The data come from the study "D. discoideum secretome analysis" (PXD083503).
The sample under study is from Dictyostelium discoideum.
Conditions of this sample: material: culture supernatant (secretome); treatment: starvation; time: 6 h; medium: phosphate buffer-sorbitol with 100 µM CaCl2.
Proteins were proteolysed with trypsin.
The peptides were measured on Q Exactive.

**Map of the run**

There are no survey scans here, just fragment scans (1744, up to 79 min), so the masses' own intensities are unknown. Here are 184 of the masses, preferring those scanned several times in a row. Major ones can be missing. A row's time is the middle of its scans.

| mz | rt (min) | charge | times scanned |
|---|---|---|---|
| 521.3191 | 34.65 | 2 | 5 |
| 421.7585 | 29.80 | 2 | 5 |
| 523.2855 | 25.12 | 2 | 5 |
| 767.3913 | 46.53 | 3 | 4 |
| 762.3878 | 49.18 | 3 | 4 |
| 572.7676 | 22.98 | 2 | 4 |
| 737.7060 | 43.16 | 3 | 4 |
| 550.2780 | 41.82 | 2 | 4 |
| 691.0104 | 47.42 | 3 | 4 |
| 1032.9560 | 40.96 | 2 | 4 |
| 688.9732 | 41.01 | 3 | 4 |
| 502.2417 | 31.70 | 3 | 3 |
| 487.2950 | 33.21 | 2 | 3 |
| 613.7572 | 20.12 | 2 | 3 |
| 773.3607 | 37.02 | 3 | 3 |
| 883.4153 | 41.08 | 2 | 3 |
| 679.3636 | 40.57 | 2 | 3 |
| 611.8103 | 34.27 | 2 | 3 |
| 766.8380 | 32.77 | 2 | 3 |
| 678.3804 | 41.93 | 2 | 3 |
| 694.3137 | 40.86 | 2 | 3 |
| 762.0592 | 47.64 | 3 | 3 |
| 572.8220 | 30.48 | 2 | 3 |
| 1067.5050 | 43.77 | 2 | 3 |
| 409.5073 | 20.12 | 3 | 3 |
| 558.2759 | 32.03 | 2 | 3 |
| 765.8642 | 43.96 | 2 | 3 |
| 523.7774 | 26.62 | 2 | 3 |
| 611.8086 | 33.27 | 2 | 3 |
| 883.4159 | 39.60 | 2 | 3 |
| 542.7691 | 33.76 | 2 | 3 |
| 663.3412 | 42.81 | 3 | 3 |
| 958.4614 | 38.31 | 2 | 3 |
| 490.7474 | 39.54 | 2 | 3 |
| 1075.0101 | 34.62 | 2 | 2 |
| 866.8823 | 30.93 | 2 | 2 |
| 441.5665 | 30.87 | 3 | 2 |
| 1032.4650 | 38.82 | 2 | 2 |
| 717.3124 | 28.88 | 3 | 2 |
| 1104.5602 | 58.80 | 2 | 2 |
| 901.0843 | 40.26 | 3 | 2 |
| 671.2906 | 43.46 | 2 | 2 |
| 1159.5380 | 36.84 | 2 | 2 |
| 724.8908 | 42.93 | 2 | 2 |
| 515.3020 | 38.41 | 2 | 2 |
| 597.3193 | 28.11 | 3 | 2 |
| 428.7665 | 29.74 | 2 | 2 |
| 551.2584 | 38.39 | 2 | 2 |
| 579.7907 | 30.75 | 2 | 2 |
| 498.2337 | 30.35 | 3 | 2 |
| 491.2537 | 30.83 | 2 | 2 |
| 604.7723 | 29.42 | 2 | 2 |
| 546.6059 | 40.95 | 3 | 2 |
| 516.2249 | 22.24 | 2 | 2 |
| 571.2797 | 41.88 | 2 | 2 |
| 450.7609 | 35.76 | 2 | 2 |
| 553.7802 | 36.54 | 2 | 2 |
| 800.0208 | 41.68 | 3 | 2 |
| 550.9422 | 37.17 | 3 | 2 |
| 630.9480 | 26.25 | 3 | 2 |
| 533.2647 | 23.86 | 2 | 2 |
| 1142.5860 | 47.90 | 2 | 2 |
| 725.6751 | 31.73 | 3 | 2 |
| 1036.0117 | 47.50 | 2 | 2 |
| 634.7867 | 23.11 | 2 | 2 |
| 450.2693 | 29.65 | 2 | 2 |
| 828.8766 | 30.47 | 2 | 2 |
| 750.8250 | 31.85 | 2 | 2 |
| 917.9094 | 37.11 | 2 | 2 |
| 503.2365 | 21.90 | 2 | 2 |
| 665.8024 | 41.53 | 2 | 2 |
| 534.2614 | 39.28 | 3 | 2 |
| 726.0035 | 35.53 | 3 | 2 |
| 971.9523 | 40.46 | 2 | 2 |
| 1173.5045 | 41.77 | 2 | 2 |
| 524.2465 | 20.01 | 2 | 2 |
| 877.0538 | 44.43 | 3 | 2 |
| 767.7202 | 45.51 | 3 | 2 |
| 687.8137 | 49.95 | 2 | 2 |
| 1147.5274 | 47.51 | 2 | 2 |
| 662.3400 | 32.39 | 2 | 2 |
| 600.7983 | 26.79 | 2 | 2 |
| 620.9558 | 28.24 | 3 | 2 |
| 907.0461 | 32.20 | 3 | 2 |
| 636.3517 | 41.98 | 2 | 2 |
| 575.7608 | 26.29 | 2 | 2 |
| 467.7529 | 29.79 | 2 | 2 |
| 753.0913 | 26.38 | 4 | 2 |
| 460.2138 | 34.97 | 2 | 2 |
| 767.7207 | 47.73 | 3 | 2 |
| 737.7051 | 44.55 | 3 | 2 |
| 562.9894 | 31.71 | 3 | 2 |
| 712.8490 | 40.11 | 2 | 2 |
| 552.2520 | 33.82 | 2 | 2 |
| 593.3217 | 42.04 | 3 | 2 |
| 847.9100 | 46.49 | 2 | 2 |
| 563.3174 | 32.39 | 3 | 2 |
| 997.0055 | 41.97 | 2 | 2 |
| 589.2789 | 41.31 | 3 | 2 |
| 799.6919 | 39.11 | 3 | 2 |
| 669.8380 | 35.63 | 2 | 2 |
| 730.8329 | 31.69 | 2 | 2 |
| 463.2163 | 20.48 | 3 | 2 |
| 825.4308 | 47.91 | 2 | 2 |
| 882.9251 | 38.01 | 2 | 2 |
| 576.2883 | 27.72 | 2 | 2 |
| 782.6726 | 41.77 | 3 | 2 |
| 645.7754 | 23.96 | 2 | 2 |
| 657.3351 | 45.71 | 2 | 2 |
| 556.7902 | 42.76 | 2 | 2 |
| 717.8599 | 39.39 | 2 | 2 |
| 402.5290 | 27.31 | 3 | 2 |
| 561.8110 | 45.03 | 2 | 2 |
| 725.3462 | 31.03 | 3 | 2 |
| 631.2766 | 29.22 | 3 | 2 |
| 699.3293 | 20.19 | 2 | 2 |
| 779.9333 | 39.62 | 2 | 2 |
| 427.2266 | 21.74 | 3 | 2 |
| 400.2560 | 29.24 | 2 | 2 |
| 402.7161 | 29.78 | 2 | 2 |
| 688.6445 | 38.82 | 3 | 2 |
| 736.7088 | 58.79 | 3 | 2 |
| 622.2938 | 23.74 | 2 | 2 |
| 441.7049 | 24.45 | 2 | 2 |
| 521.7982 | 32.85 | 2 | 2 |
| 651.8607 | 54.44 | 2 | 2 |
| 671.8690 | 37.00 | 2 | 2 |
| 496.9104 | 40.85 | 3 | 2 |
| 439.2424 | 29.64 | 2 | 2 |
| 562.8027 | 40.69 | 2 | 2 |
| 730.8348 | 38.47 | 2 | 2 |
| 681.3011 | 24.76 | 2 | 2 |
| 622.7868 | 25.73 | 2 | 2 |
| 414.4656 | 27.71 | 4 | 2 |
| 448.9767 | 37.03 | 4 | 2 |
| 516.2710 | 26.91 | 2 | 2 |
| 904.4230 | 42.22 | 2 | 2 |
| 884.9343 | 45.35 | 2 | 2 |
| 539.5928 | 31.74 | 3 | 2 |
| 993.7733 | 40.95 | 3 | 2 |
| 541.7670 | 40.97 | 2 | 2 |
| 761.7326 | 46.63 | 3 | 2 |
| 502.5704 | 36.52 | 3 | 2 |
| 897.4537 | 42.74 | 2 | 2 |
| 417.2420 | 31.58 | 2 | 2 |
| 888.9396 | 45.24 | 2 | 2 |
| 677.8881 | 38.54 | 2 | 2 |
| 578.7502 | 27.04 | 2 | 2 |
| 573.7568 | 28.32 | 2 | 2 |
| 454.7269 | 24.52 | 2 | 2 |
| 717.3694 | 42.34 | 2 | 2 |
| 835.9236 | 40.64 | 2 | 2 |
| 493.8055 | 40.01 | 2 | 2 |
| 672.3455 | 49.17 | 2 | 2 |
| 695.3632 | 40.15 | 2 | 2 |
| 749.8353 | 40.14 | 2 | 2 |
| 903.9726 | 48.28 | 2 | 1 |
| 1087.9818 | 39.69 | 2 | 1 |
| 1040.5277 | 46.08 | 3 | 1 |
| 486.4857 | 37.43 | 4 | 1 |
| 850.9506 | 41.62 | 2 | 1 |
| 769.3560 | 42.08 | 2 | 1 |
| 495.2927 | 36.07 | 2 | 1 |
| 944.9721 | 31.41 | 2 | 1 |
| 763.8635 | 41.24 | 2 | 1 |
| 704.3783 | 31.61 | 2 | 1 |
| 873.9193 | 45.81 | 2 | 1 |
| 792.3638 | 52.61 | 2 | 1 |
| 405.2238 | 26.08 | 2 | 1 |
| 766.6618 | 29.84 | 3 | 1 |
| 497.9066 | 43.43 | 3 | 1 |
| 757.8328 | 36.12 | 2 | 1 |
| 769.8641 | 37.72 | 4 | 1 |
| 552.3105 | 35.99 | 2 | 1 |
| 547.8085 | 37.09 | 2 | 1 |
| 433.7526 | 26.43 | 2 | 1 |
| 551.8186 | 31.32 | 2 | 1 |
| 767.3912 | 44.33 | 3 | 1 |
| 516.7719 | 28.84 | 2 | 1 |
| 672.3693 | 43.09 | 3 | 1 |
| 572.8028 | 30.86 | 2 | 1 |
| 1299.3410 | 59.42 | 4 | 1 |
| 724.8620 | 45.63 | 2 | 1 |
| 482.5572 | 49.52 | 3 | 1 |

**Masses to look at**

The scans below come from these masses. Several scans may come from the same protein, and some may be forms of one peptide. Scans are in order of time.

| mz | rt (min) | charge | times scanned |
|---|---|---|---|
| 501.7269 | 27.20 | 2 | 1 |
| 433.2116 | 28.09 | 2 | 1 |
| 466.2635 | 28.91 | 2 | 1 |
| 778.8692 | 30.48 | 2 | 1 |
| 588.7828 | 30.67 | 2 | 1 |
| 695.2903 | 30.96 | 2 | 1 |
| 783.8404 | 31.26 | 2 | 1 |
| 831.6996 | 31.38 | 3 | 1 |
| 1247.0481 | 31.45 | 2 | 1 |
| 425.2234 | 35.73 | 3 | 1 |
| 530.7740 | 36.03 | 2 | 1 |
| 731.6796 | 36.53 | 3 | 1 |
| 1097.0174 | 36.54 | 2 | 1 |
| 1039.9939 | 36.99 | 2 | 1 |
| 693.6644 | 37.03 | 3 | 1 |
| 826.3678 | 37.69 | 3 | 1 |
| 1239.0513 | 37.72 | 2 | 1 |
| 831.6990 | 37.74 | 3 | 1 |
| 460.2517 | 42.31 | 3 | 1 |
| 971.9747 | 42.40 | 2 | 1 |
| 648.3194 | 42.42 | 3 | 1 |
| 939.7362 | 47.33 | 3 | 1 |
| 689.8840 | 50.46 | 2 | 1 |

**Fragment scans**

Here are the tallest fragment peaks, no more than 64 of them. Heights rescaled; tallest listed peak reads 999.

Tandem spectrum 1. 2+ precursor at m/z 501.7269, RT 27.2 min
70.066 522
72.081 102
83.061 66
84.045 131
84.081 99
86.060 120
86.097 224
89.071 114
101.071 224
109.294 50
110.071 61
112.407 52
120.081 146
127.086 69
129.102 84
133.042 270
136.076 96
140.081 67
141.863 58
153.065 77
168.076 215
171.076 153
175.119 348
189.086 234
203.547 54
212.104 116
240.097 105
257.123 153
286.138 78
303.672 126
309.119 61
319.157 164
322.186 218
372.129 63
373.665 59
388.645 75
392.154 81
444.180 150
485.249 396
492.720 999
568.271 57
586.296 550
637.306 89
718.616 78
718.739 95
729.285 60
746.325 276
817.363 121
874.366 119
Peak annotations: 492.72 -> precursor-18^2+ | 586.30 -> y4 | 485.25 -> y3 | 175.12 -> y1 | 746.33 -> y5 | 133.04 -> imm C(cam) | 101.07 -> a1 | 322.19 -> y2 | 168.08 -> b2-18 | 257.12 -> b3 | 120.08 -> imm F | 84.05 -> imm Q-17 | 817.36 -> y6 | 240.10 -> b3-17 | 136.08 -> imm Y | 373.67 -> y5^2+
Candidates, best first: {"QGAC(+57.02)TYFR": 0.99}
Protein: Counting factor-associated protein C (cfaC, Q86HB8)

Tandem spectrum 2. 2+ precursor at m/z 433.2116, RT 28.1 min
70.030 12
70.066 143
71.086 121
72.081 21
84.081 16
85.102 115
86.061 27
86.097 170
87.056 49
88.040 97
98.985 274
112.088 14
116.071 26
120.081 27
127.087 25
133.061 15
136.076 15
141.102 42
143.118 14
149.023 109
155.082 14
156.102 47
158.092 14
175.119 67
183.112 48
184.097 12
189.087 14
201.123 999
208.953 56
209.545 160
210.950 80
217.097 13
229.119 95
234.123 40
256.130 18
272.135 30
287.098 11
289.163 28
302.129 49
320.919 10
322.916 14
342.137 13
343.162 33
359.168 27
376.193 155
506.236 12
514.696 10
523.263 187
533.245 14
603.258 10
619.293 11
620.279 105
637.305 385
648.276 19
Peak annotations: 201.12 -> a2 | 637.31 -> y5 | 523.26 -> y4 | 86.10 -> imm L/I | 376.19 -> y3 | 620.28 -> y5-17 | 88.04 -> a1 | 229.12 -> b2 | 175.12 -> y1 | 87.06 -> imm N | 343.16 -> b3 | 272.14 -> y2-17 | 289.16 -> y2 | 120.08 -> imm F | 359.17 -> y3-17 | 158.09 -> y1-17 | 112.09 -> imm R-17 | 506.24 -> y4-17 | 619.29 -> y5-18
Candidates, best first: {"DINFSNR": 0.99}
Protein: Tyrosine specific protein phosphatases domain-containing protein (DDB_G0285459, Q54N75)

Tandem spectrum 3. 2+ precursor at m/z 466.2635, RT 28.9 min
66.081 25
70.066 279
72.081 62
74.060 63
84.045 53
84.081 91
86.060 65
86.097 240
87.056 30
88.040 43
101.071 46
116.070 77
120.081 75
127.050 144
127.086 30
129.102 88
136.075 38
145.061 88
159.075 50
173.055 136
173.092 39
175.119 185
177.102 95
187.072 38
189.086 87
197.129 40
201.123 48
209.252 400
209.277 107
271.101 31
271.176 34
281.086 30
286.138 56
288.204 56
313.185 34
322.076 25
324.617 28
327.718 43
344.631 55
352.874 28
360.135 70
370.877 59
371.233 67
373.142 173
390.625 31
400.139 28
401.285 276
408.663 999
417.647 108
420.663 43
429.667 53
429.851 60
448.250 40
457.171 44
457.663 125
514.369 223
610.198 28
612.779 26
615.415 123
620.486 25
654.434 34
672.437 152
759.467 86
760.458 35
Peak annotations: 401.29 -> y3 | 86.10 -> imm L/I | 514.37 -> y4 | 175.12 -> y1 | 672.44 -> y6 | 173.06 -> b2 | 615.42 -> y5 | 145.06 -> a2 | 759.47 -> y7 | 371.23 -> y7-18^2+ | 74.06 -> imm T | 288.20 -> y2 | 327.72 -> y6-18^2+ | 88.04 -> imm D | 654.43 -> y6-18 | 271.18 -> y2-17
Candidates, best first: {"GDSGTIIIR": 0.99}
Protein: Pesticidal crystal protein N-terminal domain-containing protein (DDB_G0270366, Q55BT7)

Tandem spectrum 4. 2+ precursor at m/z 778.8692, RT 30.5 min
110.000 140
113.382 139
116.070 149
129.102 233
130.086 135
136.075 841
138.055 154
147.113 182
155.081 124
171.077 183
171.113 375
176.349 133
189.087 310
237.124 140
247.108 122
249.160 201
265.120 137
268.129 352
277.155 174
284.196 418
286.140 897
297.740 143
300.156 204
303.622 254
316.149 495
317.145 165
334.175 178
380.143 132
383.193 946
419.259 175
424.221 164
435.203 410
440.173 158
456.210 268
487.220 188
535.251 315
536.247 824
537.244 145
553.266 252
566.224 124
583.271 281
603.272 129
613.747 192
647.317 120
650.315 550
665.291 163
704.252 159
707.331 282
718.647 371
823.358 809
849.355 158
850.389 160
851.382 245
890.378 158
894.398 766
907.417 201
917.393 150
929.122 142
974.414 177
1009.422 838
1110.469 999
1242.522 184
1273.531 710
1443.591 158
Peak annotations: 1110.47 -> y10 | 136.08 -> imm Y | 1009.42 -> y9 | 536.25 -> y4 | 823.36 -> y7 | 894.40 -> y8 | 1273.53 -> y11 | 284.20 -> b3 | 435.20 -> y3 | 171.11 -> b2 | 129.10 -> y1-18 | 147.11 -> y1 | 334.18 -> internal GIY | 665.29 -> y5 | 130.09 -> y1-17 | 380.14 -> internal YTD
Candidates, best first: {"IGIYTDAGTETC(+57.02)QK": 0.99}
Protein: Probable alpha-galactosidase (melA, Q55B10)

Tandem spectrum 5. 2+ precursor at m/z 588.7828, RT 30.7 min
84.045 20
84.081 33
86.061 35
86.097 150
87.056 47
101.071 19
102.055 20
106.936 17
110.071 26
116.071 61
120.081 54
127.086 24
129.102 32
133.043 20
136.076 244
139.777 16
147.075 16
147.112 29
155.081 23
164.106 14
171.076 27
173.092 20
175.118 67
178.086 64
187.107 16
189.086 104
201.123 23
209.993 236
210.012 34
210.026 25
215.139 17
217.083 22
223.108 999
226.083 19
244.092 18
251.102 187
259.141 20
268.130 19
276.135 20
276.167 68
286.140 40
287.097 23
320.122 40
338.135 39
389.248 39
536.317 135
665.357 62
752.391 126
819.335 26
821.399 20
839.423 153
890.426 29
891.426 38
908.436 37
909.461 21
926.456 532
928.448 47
Peak annotations: 223.11 -> a2 | 926.46 -> y8 | 136.08 -> imm Y | 251.10 -> b2 | 839.42 -> y7 | 86.10 -> imm L/I | 536.32 -> y4 | 752.39 -> y6 | 189.09 -> internal SE-28 | 276.17 -> y2 | 175.12 -> y1 | 665.36 -> y5 | 120.08 -> imm F | 320.12 -> b3-18 | 389.25 -> y3 | 338.14 -> b3 | 908.44 -> y8-18 | 217.08 -> internal SE | 259.14 -> y2-17 | 84.05 -> imm E-18 | 102.06 -> imm E | 215.14 -> internal IT
Candidates, best first: {"SYSSSEFITR": 0.99}
Protein: Uncharacterized protein (DDB_G0278401, Q54Y60)

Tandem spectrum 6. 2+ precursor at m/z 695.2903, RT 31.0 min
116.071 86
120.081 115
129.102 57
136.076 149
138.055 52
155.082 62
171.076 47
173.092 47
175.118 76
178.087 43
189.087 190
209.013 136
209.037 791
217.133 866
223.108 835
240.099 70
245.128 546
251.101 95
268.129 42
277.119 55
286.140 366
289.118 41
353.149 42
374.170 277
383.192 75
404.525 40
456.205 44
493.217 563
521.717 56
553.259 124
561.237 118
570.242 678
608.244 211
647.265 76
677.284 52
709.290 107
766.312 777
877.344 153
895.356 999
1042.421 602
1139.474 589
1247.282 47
Peak annotations: 895.36 -> y8 | 217.13 -> internal PF-28 | 223.11 -> a2 | 766.31 -> y7 | 570.24 -> y10^2+ | 1042.42 -> y9 | 1139.47 -> y10 | 493.22 -> y4 | 245.13 -> internal PF | 374.17 -> internal PFE | 608.24 -> y5 | 877.34 -> y8-18 | 136.08 -> imm Y | 561.24 -> y10-18^2+ | 120.08 -> imm F | 709.29 -> y6 | 251.10 -> b2 | 175.12 -> y1 | 647.27 -> internal PFEGTD | 521.72 -> y9^2+ | 277.12 -> internal FE
Candidates, best first: {"SYPFEGTDGTC(+57.02)R": 0.99}
Protein: Uncharacterized protein (DDB_G0278401, Q54Y60)

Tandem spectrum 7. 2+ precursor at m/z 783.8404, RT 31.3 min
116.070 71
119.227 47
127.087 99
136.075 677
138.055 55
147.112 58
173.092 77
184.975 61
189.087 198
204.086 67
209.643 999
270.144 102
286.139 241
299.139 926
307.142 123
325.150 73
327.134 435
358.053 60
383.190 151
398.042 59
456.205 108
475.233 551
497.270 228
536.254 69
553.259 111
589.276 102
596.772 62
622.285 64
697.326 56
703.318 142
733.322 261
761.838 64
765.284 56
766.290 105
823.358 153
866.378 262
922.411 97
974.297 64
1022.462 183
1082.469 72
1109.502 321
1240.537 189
Peak annotations: 299.14 -> a2 | 136.08 -> imm Y | 475.23 -> y4 | 327.13 -> b2 | 1109.50 -> y10 | 866.38 -> y7 | 1240.54 -> y11 | 1022.46 -> y9 | 703.32 -> y6 | 307.14 -> y2 | 589.28 -> y5 | 147.11 -> y1
Candidates, best first: {"YYMSGVYNNPAC(+57.02)K": 0.99}
Protein: Counting factor associated protein D (cfaD, Q54TR1)

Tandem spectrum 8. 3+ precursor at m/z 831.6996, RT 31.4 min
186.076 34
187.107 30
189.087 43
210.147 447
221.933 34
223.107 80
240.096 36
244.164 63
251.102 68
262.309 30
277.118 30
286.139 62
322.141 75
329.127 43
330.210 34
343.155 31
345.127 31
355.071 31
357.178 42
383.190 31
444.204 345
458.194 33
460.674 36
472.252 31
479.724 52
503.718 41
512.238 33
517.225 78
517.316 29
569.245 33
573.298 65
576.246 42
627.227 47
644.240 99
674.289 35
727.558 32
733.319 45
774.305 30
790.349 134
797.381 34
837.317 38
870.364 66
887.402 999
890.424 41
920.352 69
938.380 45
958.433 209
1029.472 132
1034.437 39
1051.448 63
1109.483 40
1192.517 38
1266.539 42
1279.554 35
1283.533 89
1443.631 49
Peak annotations: 887.40 -> y8 | 444.20 -> y8^2+ | 958.43 -> y9 | 790.35 -> y7 | 1029.47 -> y10 | 644.24 -> internal PGC(+57.02)TNN | 1283.53 -> b12-18 | 223.11 -> internal YS-28 | 322.14 -> internal SYA | 920.35 -> b9-18 | 251.10 -> internal YS | 870.36 -> y8-17 | 573.30 -> y5 | 244.16 -> y2 | 1051.45 -> b10 | 479.72 -> y9^2+ | 938.38 -> b9 | 733.32 -> y6 | 329.13 -> b3-18 | 576.25 -> b5 | 1034.44 -> b10-17 | 837.32 -> b8 | 1279.55 -> y12 | 472.25 -> y4 | 187.11 -> b2
Candidates, best first: {"VSC(+57.02)TQGGM(+15.99)TIYSYAAPGC(+57.02)TNNPK": 0.99}
Protein: Counting factor-associated protein C (cfaC, Q86HB8)

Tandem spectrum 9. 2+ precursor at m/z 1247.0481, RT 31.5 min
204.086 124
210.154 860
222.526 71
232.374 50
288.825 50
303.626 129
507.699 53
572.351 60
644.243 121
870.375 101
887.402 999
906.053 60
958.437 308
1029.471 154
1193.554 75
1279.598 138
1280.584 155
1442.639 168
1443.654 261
The same neutral mass as scan 8, in a different charge state and at about the same time. Recurring here: scan 8's y8, y9 and y10.
Peak annotations: 887.40 -> y8 | 958.44 -> y9 | 1443.65 -> y13 iso1 | 1442.64 -> y13 | 1029.47 -> y10 | 1279.60 -> y12 | 644.24 -> internal PGC(+57.02)TNN | 870.38 -> y8-17
Candidates, best first: {"VSC(+57.02)TQGGM(+15.99)TIYSYAAPGC(+57.02)TNNPK": 0.60}
Protein: Counting factor-associated protein C (cfaC, Q86HB8), if the peptide is right

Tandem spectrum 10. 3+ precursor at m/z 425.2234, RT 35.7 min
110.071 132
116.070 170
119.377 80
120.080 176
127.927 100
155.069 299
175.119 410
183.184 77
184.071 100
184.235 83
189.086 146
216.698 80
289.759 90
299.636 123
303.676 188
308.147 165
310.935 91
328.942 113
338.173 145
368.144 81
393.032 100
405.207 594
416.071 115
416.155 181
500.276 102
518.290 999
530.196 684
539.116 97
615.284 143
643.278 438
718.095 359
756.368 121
Peak annotations: 518.29 -> y4 | 530.20 -> b4 | 405.21 -> y3 | 643.28 -> b5 | 175.12 -> y1 | 416.16 -> b3 | 615.28 -> a5 | 110.07 -> imm H | 756.37 -> b6 | 500.28 -> y4-18
Candidates, best first: {"DYHNILLTER": 0.99}
Protein: Tyrosine specific protein phosphatases domain-containing protein (DDB_G0285459, Q54N75)

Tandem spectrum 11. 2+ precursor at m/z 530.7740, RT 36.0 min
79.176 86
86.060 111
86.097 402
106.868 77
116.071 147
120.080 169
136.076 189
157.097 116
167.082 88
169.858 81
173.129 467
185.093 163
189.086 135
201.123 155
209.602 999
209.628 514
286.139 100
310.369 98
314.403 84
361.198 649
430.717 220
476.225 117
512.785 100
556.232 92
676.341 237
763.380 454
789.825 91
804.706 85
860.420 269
Peak annotations: 361.20 -> y2 | 173.13 -> a2 | 763.38 -> y6 | 86.10 -> imm L/I | 860.42 -> y7 | 676.34 -> y5 | 430.72 -> y7^2+ | 185.09 -> internal PS | 201.12 -> b2 | 189.09 -> internal ST | 476.23 -> y3 | 157.10 -> internal PS-28 | 286.14 -> internal PST | 167.08 -> internal PS-18
Candidates, best first: {"SIPSTVDWR": 0.99}
Protein: Counting factor associated protein D (cfaD, Q54TR1)

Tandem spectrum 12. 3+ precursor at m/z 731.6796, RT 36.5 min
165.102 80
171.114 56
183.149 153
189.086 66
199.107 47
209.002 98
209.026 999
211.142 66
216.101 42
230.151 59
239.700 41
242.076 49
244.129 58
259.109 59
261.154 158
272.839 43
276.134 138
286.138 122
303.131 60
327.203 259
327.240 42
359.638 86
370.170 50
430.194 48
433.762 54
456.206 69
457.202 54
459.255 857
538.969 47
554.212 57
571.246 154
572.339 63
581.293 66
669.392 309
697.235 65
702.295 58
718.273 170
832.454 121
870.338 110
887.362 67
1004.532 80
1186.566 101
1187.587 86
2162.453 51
Peak annotations: 459.26 -> y4 | 669.39 -> y6 | 327.20 -> internal PTK | 261.15 -> y2 | 571.25 -> b5 | 832.45 -> y7 | 870.34 -> b8-17 | 1004.53 -> y9 | 887.36 -> b8 | 572.34 -> y5 | 303.13 -> internal SSQ | 244.13 -> y2-17 | 457.20 -> internal DNNL
Candidates, best first: {"NDNNLC(+57.02)GVSSQATYPIPTKN": 0.90}
Protein: Counting factor associated protein D (cfaD, Q54TR1)

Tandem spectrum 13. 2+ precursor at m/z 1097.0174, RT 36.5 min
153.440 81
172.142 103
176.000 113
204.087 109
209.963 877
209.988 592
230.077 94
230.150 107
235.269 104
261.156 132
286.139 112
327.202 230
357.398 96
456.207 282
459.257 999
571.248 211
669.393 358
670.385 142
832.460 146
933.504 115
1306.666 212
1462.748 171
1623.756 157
The same neutral mass as scan 12, in a different charge state and at about the same time. The peaks in common include that scan's b5, y2, y4, y6 and y7.
Peak annotations: 459.26 -> y4 | 669.39 -> y6 | 327.20 -> internal PTK | 1306.67 -> y12 | 571.25 -> b5 | 1462.75 -> y14 | 832.46 -> y7 | 261.16 -> y2 | 933.50 -> y8 | 230.15 -> internal TK | 230.08 -> b2
Candidates, best first: {"NDNNLC(+57.02)GVSSQATYPIPTKN": 0.90}
Protein: Counting factor associated protein D (cfaD, Q54TR1)

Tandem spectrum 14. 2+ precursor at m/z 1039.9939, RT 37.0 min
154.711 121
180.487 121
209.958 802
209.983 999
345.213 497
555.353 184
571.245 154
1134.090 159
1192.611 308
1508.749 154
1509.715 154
Compared with scan 12, this peptide measures about 114.04 Da lighter. Shared peaks include scan 12's b5. Moved by the same mass: scan 12's y4 to 345.21 (y3 here), y6 to 555.35 (y5 here).
Peak annotations: 345.21 -> y3 | 1192.61 -> y11 | 555.35 -> y5 | 571.25 -> b5 | 1508.75 -> y14
Candidates, best first: {"NDNNLC(+57.02)GVSSQATYPIPTK": 0.60}
Protein: Counting factor associated protein D (cfaD, Q54TR1), if the peptide is right

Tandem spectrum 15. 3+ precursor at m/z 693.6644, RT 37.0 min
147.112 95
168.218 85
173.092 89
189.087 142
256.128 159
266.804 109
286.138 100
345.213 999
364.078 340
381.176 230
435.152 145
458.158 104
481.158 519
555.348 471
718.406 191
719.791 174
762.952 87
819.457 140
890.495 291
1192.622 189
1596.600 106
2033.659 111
Relative to scan 12, the neutral mass is about 114.05 Da lighter. Moved by the same mass: that scan's y2 to 147.11 (y1 here), y4 to 345.21 (y3 here), y6 to 555.35 (y5 here), y7 to 718.41 (y6 here), y9 to 890.50 (y8 here).
Peak annotations: 345.21 -> y3 | 555.35 -> y5 | 890.50 -> y8 | 718.41 -> y6 | 1192.62 -> y11 | 819.46 -> y7 | 458.16 -> b4 | 147.11 -> y1 | 173.09 -> internal AT
Candidates, best first: {"NDNNLC(+57.02)GVSSQATYPIPTK": 0.90}
Protein: Counting factor associated protein D (cfaD, Q54TR1)

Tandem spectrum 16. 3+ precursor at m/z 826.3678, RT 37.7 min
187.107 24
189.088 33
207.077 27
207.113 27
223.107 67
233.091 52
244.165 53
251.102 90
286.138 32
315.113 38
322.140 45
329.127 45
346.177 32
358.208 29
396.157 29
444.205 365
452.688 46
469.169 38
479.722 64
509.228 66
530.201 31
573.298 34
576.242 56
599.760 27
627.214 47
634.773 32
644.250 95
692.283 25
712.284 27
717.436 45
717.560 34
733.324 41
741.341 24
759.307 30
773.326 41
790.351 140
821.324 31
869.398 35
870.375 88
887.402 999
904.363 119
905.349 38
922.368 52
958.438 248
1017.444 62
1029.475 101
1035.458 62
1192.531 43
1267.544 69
Against scan 8, this peptide measures about 16.00 Da lighter. Recurring here: scan 8's y5, y6, y7, y8, y8^2+, y9, y9^2+ and y10. Shifted by that mass: scan 8's b8 to 821.32, b9 to 922.37, b10 to 1035.46.
Peak annotations: 887.40 -> y8 | 444.21 -> y8^2+ | 958.44 -> y9 | 790.35 -> y7 | 904.36 -> b9-18 | 1029.48 -> y10 | 251.10 -> internal YS | 870.38 -> y8-17 | 1267.54 -> b12-18 | 223.11 -> internal YS-28 | 479.72 -> y9^2+ | 1035.46 -> b10 | 1017.44 -> b10-18 | 576.24 -> b5 | 244.17 -> y2 | 922.37 -> b9 | 233.09 -> internal YS-18 | 322.14 -> internal SYA | 329.13 -> b3-18 | 1192.53 -> y11 | 733.32 -> y6 | 773.33 -> y7-17 | 315.11 -> internal PGC(+57.02) | 905.35 -> b9-17 | 869.40 -> y8-18 | 573.30 -> y5 | 346.18 -> internal MTI | 821.32 -> b8 | 530.20 -> internal PGC(+57.02)TN | 358.21 -> y3 | 187.11 -> b2
Candidates, best first: {"VSC(+57.02)TQGGMTIYSYAAPGC(+57.02)TNNPK": 0.99}
Protein: Counting factor-associated protein C (cfaC, Q86HB8)

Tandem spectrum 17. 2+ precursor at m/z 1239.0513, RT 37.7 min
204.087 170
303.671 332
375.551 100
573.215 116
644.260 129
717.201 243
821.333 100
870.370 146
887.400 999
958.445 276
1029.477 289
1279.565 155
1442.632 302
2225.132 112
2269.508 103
Same neutral mass as scan 16, in a different charge state and at about the same time. The peaks in common include that scan's b8, y8, y9 and y10.
Peak annotations: 887.40 -> y8 | 1442.63 -> y13 | 1029.48 -> y10 | 958.45 -> y9 | 1279.57 -> y12 | 870.37 -> y8-17 | 821.33 -> b8
Candidates, best first: {"VSC(+57.02)TQGGMTIYSYAAPGC(+57.02)TNNPK": 0.90}
Protein: Counting factor-associated protein C (cfaC, Q86HB8)

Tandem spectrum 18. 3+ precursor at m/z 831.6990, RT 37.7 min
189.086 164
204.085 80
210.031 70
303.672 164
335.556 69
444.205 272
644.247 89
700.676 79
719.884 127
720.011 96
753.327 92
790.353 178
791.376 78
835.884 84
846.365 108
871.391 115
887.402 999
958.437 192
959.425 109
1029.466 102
Same precursor as scan 8, but 6 min later. The peaks in common include that scan's y7, y8, y8^2+, y9 and y10.
Peak annotations: 887.40 -> y8 | 444.21 -> y8^2+ | 958.44 -> y9 | 790.35 -> y7 | 959.43 -> y18^2+ | 1029.47 -> y10 | 644.25 -> internal PGC(+57.02)TNN
Candidates, best first: {"VSC(+57.02)TQGGM(+15.99)TIYSYAAPGC(+57.02)TNNPK": 0.60}
Protein: Counting factor-associated protein C (cfaC, Q86HB8), if the peptide is right

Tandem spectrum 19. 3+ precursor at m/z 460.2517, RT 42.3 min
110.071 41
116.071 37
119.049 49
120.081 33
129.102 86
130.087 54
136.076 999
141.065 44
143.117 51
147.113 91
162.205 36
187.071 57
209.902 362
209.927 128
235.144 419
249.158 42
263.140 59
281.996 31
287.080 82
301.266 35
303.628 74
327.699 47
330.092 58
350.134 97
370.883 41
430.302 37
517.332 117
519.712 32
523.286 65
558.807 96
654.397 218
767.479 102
Peak annotations: 136.08 -> imm Y | 235.14 -> a2 | 654.40 -> y6 | 517.33 -> y5 | 767.48 -> y7 | 350.13 -> internal ADY | 558.81 -> y10^2+ | 147.11 -> y1 | 129.10 -> y1-18 | 523.29 -> y9^2+ | 263.14 -> b2 | 187.07 -> internal AD | 130.09 -> y1-17 | 327.70 -> y6^2+ | 110.07 -> imm H | 430.30 -> y4
Candidates, best first: {"YVADYIHSLGLK": 0.99}
Protein: Probable alpha-galactosidase (melA, Q55B10)

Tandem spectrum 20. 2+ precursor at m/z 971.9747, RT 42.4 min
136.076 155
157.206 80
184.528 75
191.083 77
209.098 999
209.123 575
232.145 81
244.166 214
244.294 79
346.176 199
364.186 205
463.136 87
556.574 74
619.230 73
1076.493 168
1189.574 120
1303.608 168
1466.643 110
Peak annotations: 244.17 -> y2 | 364.19 -> b3 | 346.18 -> b3-18 | 1076.49 -> y10 | 1303.61 -> y12 | 136.08 -> imm Y | 1189.57 -> y11
Candidates, best first: {"ISYLYNLSSDSNDQVPK": 0.90}
Protein: Counting factor-associated protein C (cfaC, Q86HB8)

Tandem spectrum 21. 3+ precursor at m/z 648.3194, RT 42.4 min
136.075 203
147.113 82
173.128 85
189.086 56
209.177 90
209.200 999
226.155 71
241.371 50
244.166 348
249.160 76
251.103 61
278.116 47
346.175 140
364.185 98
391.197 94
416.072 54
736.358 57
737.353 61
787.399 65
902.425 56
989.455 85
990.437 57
Peak annotations: 244.17 -> y2 | 136.08 -> imm Y | 346.18 -> b3-18 | 364.19 -> b3 | 391.20 -> internal LYN | 173.13 -> a2 | 989.46 -> y9 | 147.11 -> y1 | 226.16 -> y2-18 | 787.40 -> y7 | 737.35 -> b6-17 | 251.10 -> internal SY | 736.36 -> b6-18 | 902.43 -> y8 | 278.12 -> internal YN
Candidates, best first: {"ISYLYNLSSDSNDQVPK": 0.90}
Protein: Counting factor-associated protein C (cfaC, Q86HB8)

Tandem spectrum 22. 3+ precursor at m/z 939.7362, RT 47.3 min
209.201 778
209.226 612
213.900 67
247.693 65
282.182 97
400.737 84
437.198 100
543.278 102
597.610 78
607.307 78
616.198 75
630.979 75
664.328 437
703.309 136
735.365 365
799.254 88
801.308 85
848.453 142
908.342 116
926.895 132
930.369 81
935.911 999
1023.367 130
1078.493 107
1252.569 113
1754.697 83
Peak annotations: 935.91 -> y17^2+ | 664.33 -> y6 | 735.37 -> y7 | 848.45 -> y8 | 1252.57 -> y12 | 1078.49 -> y10 | 437.20 -> y3 | 930.37 -> b9-17 | 607.31 -> y5
Candidates, best first: {"GGETC(+57.02)NSLQPPYTC(+57.02)SSDDLAGGIMMR": 0.90}
Protein: Counting factor-associated protein C (cfaC, Q86HB8)

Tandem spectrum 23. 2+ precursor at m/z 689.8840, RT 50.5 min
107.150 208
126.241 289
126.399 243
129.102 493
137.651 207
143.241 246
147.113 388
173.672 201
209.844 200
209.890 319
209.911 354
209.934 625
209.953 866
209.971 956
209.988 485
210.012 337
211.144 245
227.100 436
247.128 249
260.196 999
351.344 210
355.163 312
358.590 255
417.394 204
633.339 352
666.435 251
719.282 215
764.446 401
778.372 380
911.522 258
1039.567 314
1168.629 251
Peak annotations: 260.20 -> y2 | 129.10 -> y1-18 | 764.45 -> y6 | 147.11 -> y1 | 778.37 -> b6 | 633.34 -> y10^2+ | 1039.57 -> y8 | 911.52 -> y7 | 1168.63 -> y9 | 211.14 -> b2
Candidates, best first: {"LPEQFYIIDIK": 0.99}
Protein: Tyrosine specific protein phosphatases domain-containing protein (DDB_G0285459, Q54N75)

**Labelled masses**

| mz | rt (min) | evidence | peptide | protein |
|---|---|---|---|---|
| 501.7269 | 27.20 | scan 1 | QGAC(+57.02)TYFR | cfaC |
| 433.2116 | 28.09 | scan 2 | DINFSNR | Tyrosine specific protein phosphatases domain-containing protein (Q54N75) |
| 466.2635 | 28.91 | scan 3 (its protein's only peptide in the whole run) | GDSGTIIIR | Pesticidal crystal protein N-terminal domain-containing protein (Q55BT7) (rests on one peptide) |
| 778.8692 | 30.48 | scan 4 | IGIYTDAGTETC(+57.02)QK | melA |
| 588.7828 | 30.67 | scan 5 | SYSSSEFITR | Uncharacterized protein (Q54Y60) |
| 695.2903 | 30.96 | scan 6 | SYPFEGTDGTC(+57.02)R | Uncharacterized protein (Q54Y60) |
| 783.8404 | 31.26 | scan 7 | YYMSGVYNNPAC(+57.02)K | cfaD |
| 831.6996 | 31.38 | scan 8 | VSC(+57.02)TQGGM(+15.99)TIYSYAAPGC(+57.02)TNNPK | cfaC |
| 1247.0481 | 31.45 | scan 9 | VSC(+57.02)TQGGM(+15.99)TIYSYAAPGC(+57.02)TNNPK (uncertain) | cfaC, if the peptide is right |
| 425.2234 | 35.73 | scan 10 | DYHNILLTER | Tyrosine specific protein phosphatases domain-containing protein (Q54N75) |
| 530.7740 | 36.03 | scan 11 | SIPSTVDWR | cfaD |
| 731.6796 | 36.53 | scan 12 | NDNNLC(+57.02)GVSSQATYPIPTKN | cfaD |
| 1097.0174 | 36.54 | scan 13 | NDNNLC(+57.02)GVSSQATYPIPTKN | cfaD |
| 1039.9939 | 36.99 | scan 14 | NDNNLC(+57.02)GVSSQATYPIPTK (uncertain) | cfaD, if the peptide is right |
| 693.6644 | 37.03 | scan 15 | NDNNLC(+57.02)GVSSQATYPIPTK | cfaD |
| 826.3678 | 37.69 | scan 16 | VSC(+57.02)TQGGMTIYSYAAPGC(+57.02)TNNPK | cfaC |
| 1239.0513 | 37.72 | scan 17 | VSC(+57.02)TQGGMTIYSYAAPGC(+57.02)TNNPK | cfaC |
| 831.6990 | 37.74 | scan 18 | VSC(+57.02)TQGGM(+15.99)TIYSYAAPGC(+57.02)TNNPK (uncertain) | cfaC, if the peptide is right |
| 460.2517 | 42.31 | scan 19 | YVADYIHSLGLK | melA |
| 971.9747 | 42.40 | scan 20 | ISYLYNLSSDSNDQVPK | cfaC |
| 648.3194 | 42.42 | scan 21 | ISYLYNLSSDSNDQVPK | cfaC |
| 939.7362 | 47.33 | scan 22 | GGETC(+57.02)NSLQPPYTC(+57.02)SSDDLAGGIMMR | cfaC |
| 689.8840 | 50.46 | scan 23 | LPEQFYIIDIK | Tyrosine specific protein phosphatases domain-containing protein (Q54N75) |

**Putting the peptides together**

- Scans 1, 8, 16, 17, 20, 21 and 22: 4 peptides of Counting factor-associated protein C (cfaC, Q86HB8). These scans cover residues 31-64, 118-134 and 178-200 of its 219 residues. Scans 9 and 18 may belong here too.
- Scans 2, 10 and 23: 3 peptides of Tyrosine specific protein phosphatases domain-containing protein (DDB_G0285459, Q54N75). These scans cover residues 83-93, 163-172 and 219-225 of its 261 residues.
- Scans 4 and 19: 2 peptides of Probable alpha-galactosidase (melA, Q55B10). These scans cover residues 96-121 of its 385 residues.
- Scans 5 and 6: 2 peptides of Uncharacterized protein (DDB_G0278401, Q54Y60). These scans cover residues 40-49 and 202-213 of its 337 residues.
- Scans 7, 11, 12, 13 and 15: 4 peptides of Counting factor associated protein D (cfaD, Q54TR1). These scans cover residues 308-316, 455-467 and 512-531 of its 531 residues. Scan 14 may belong here too.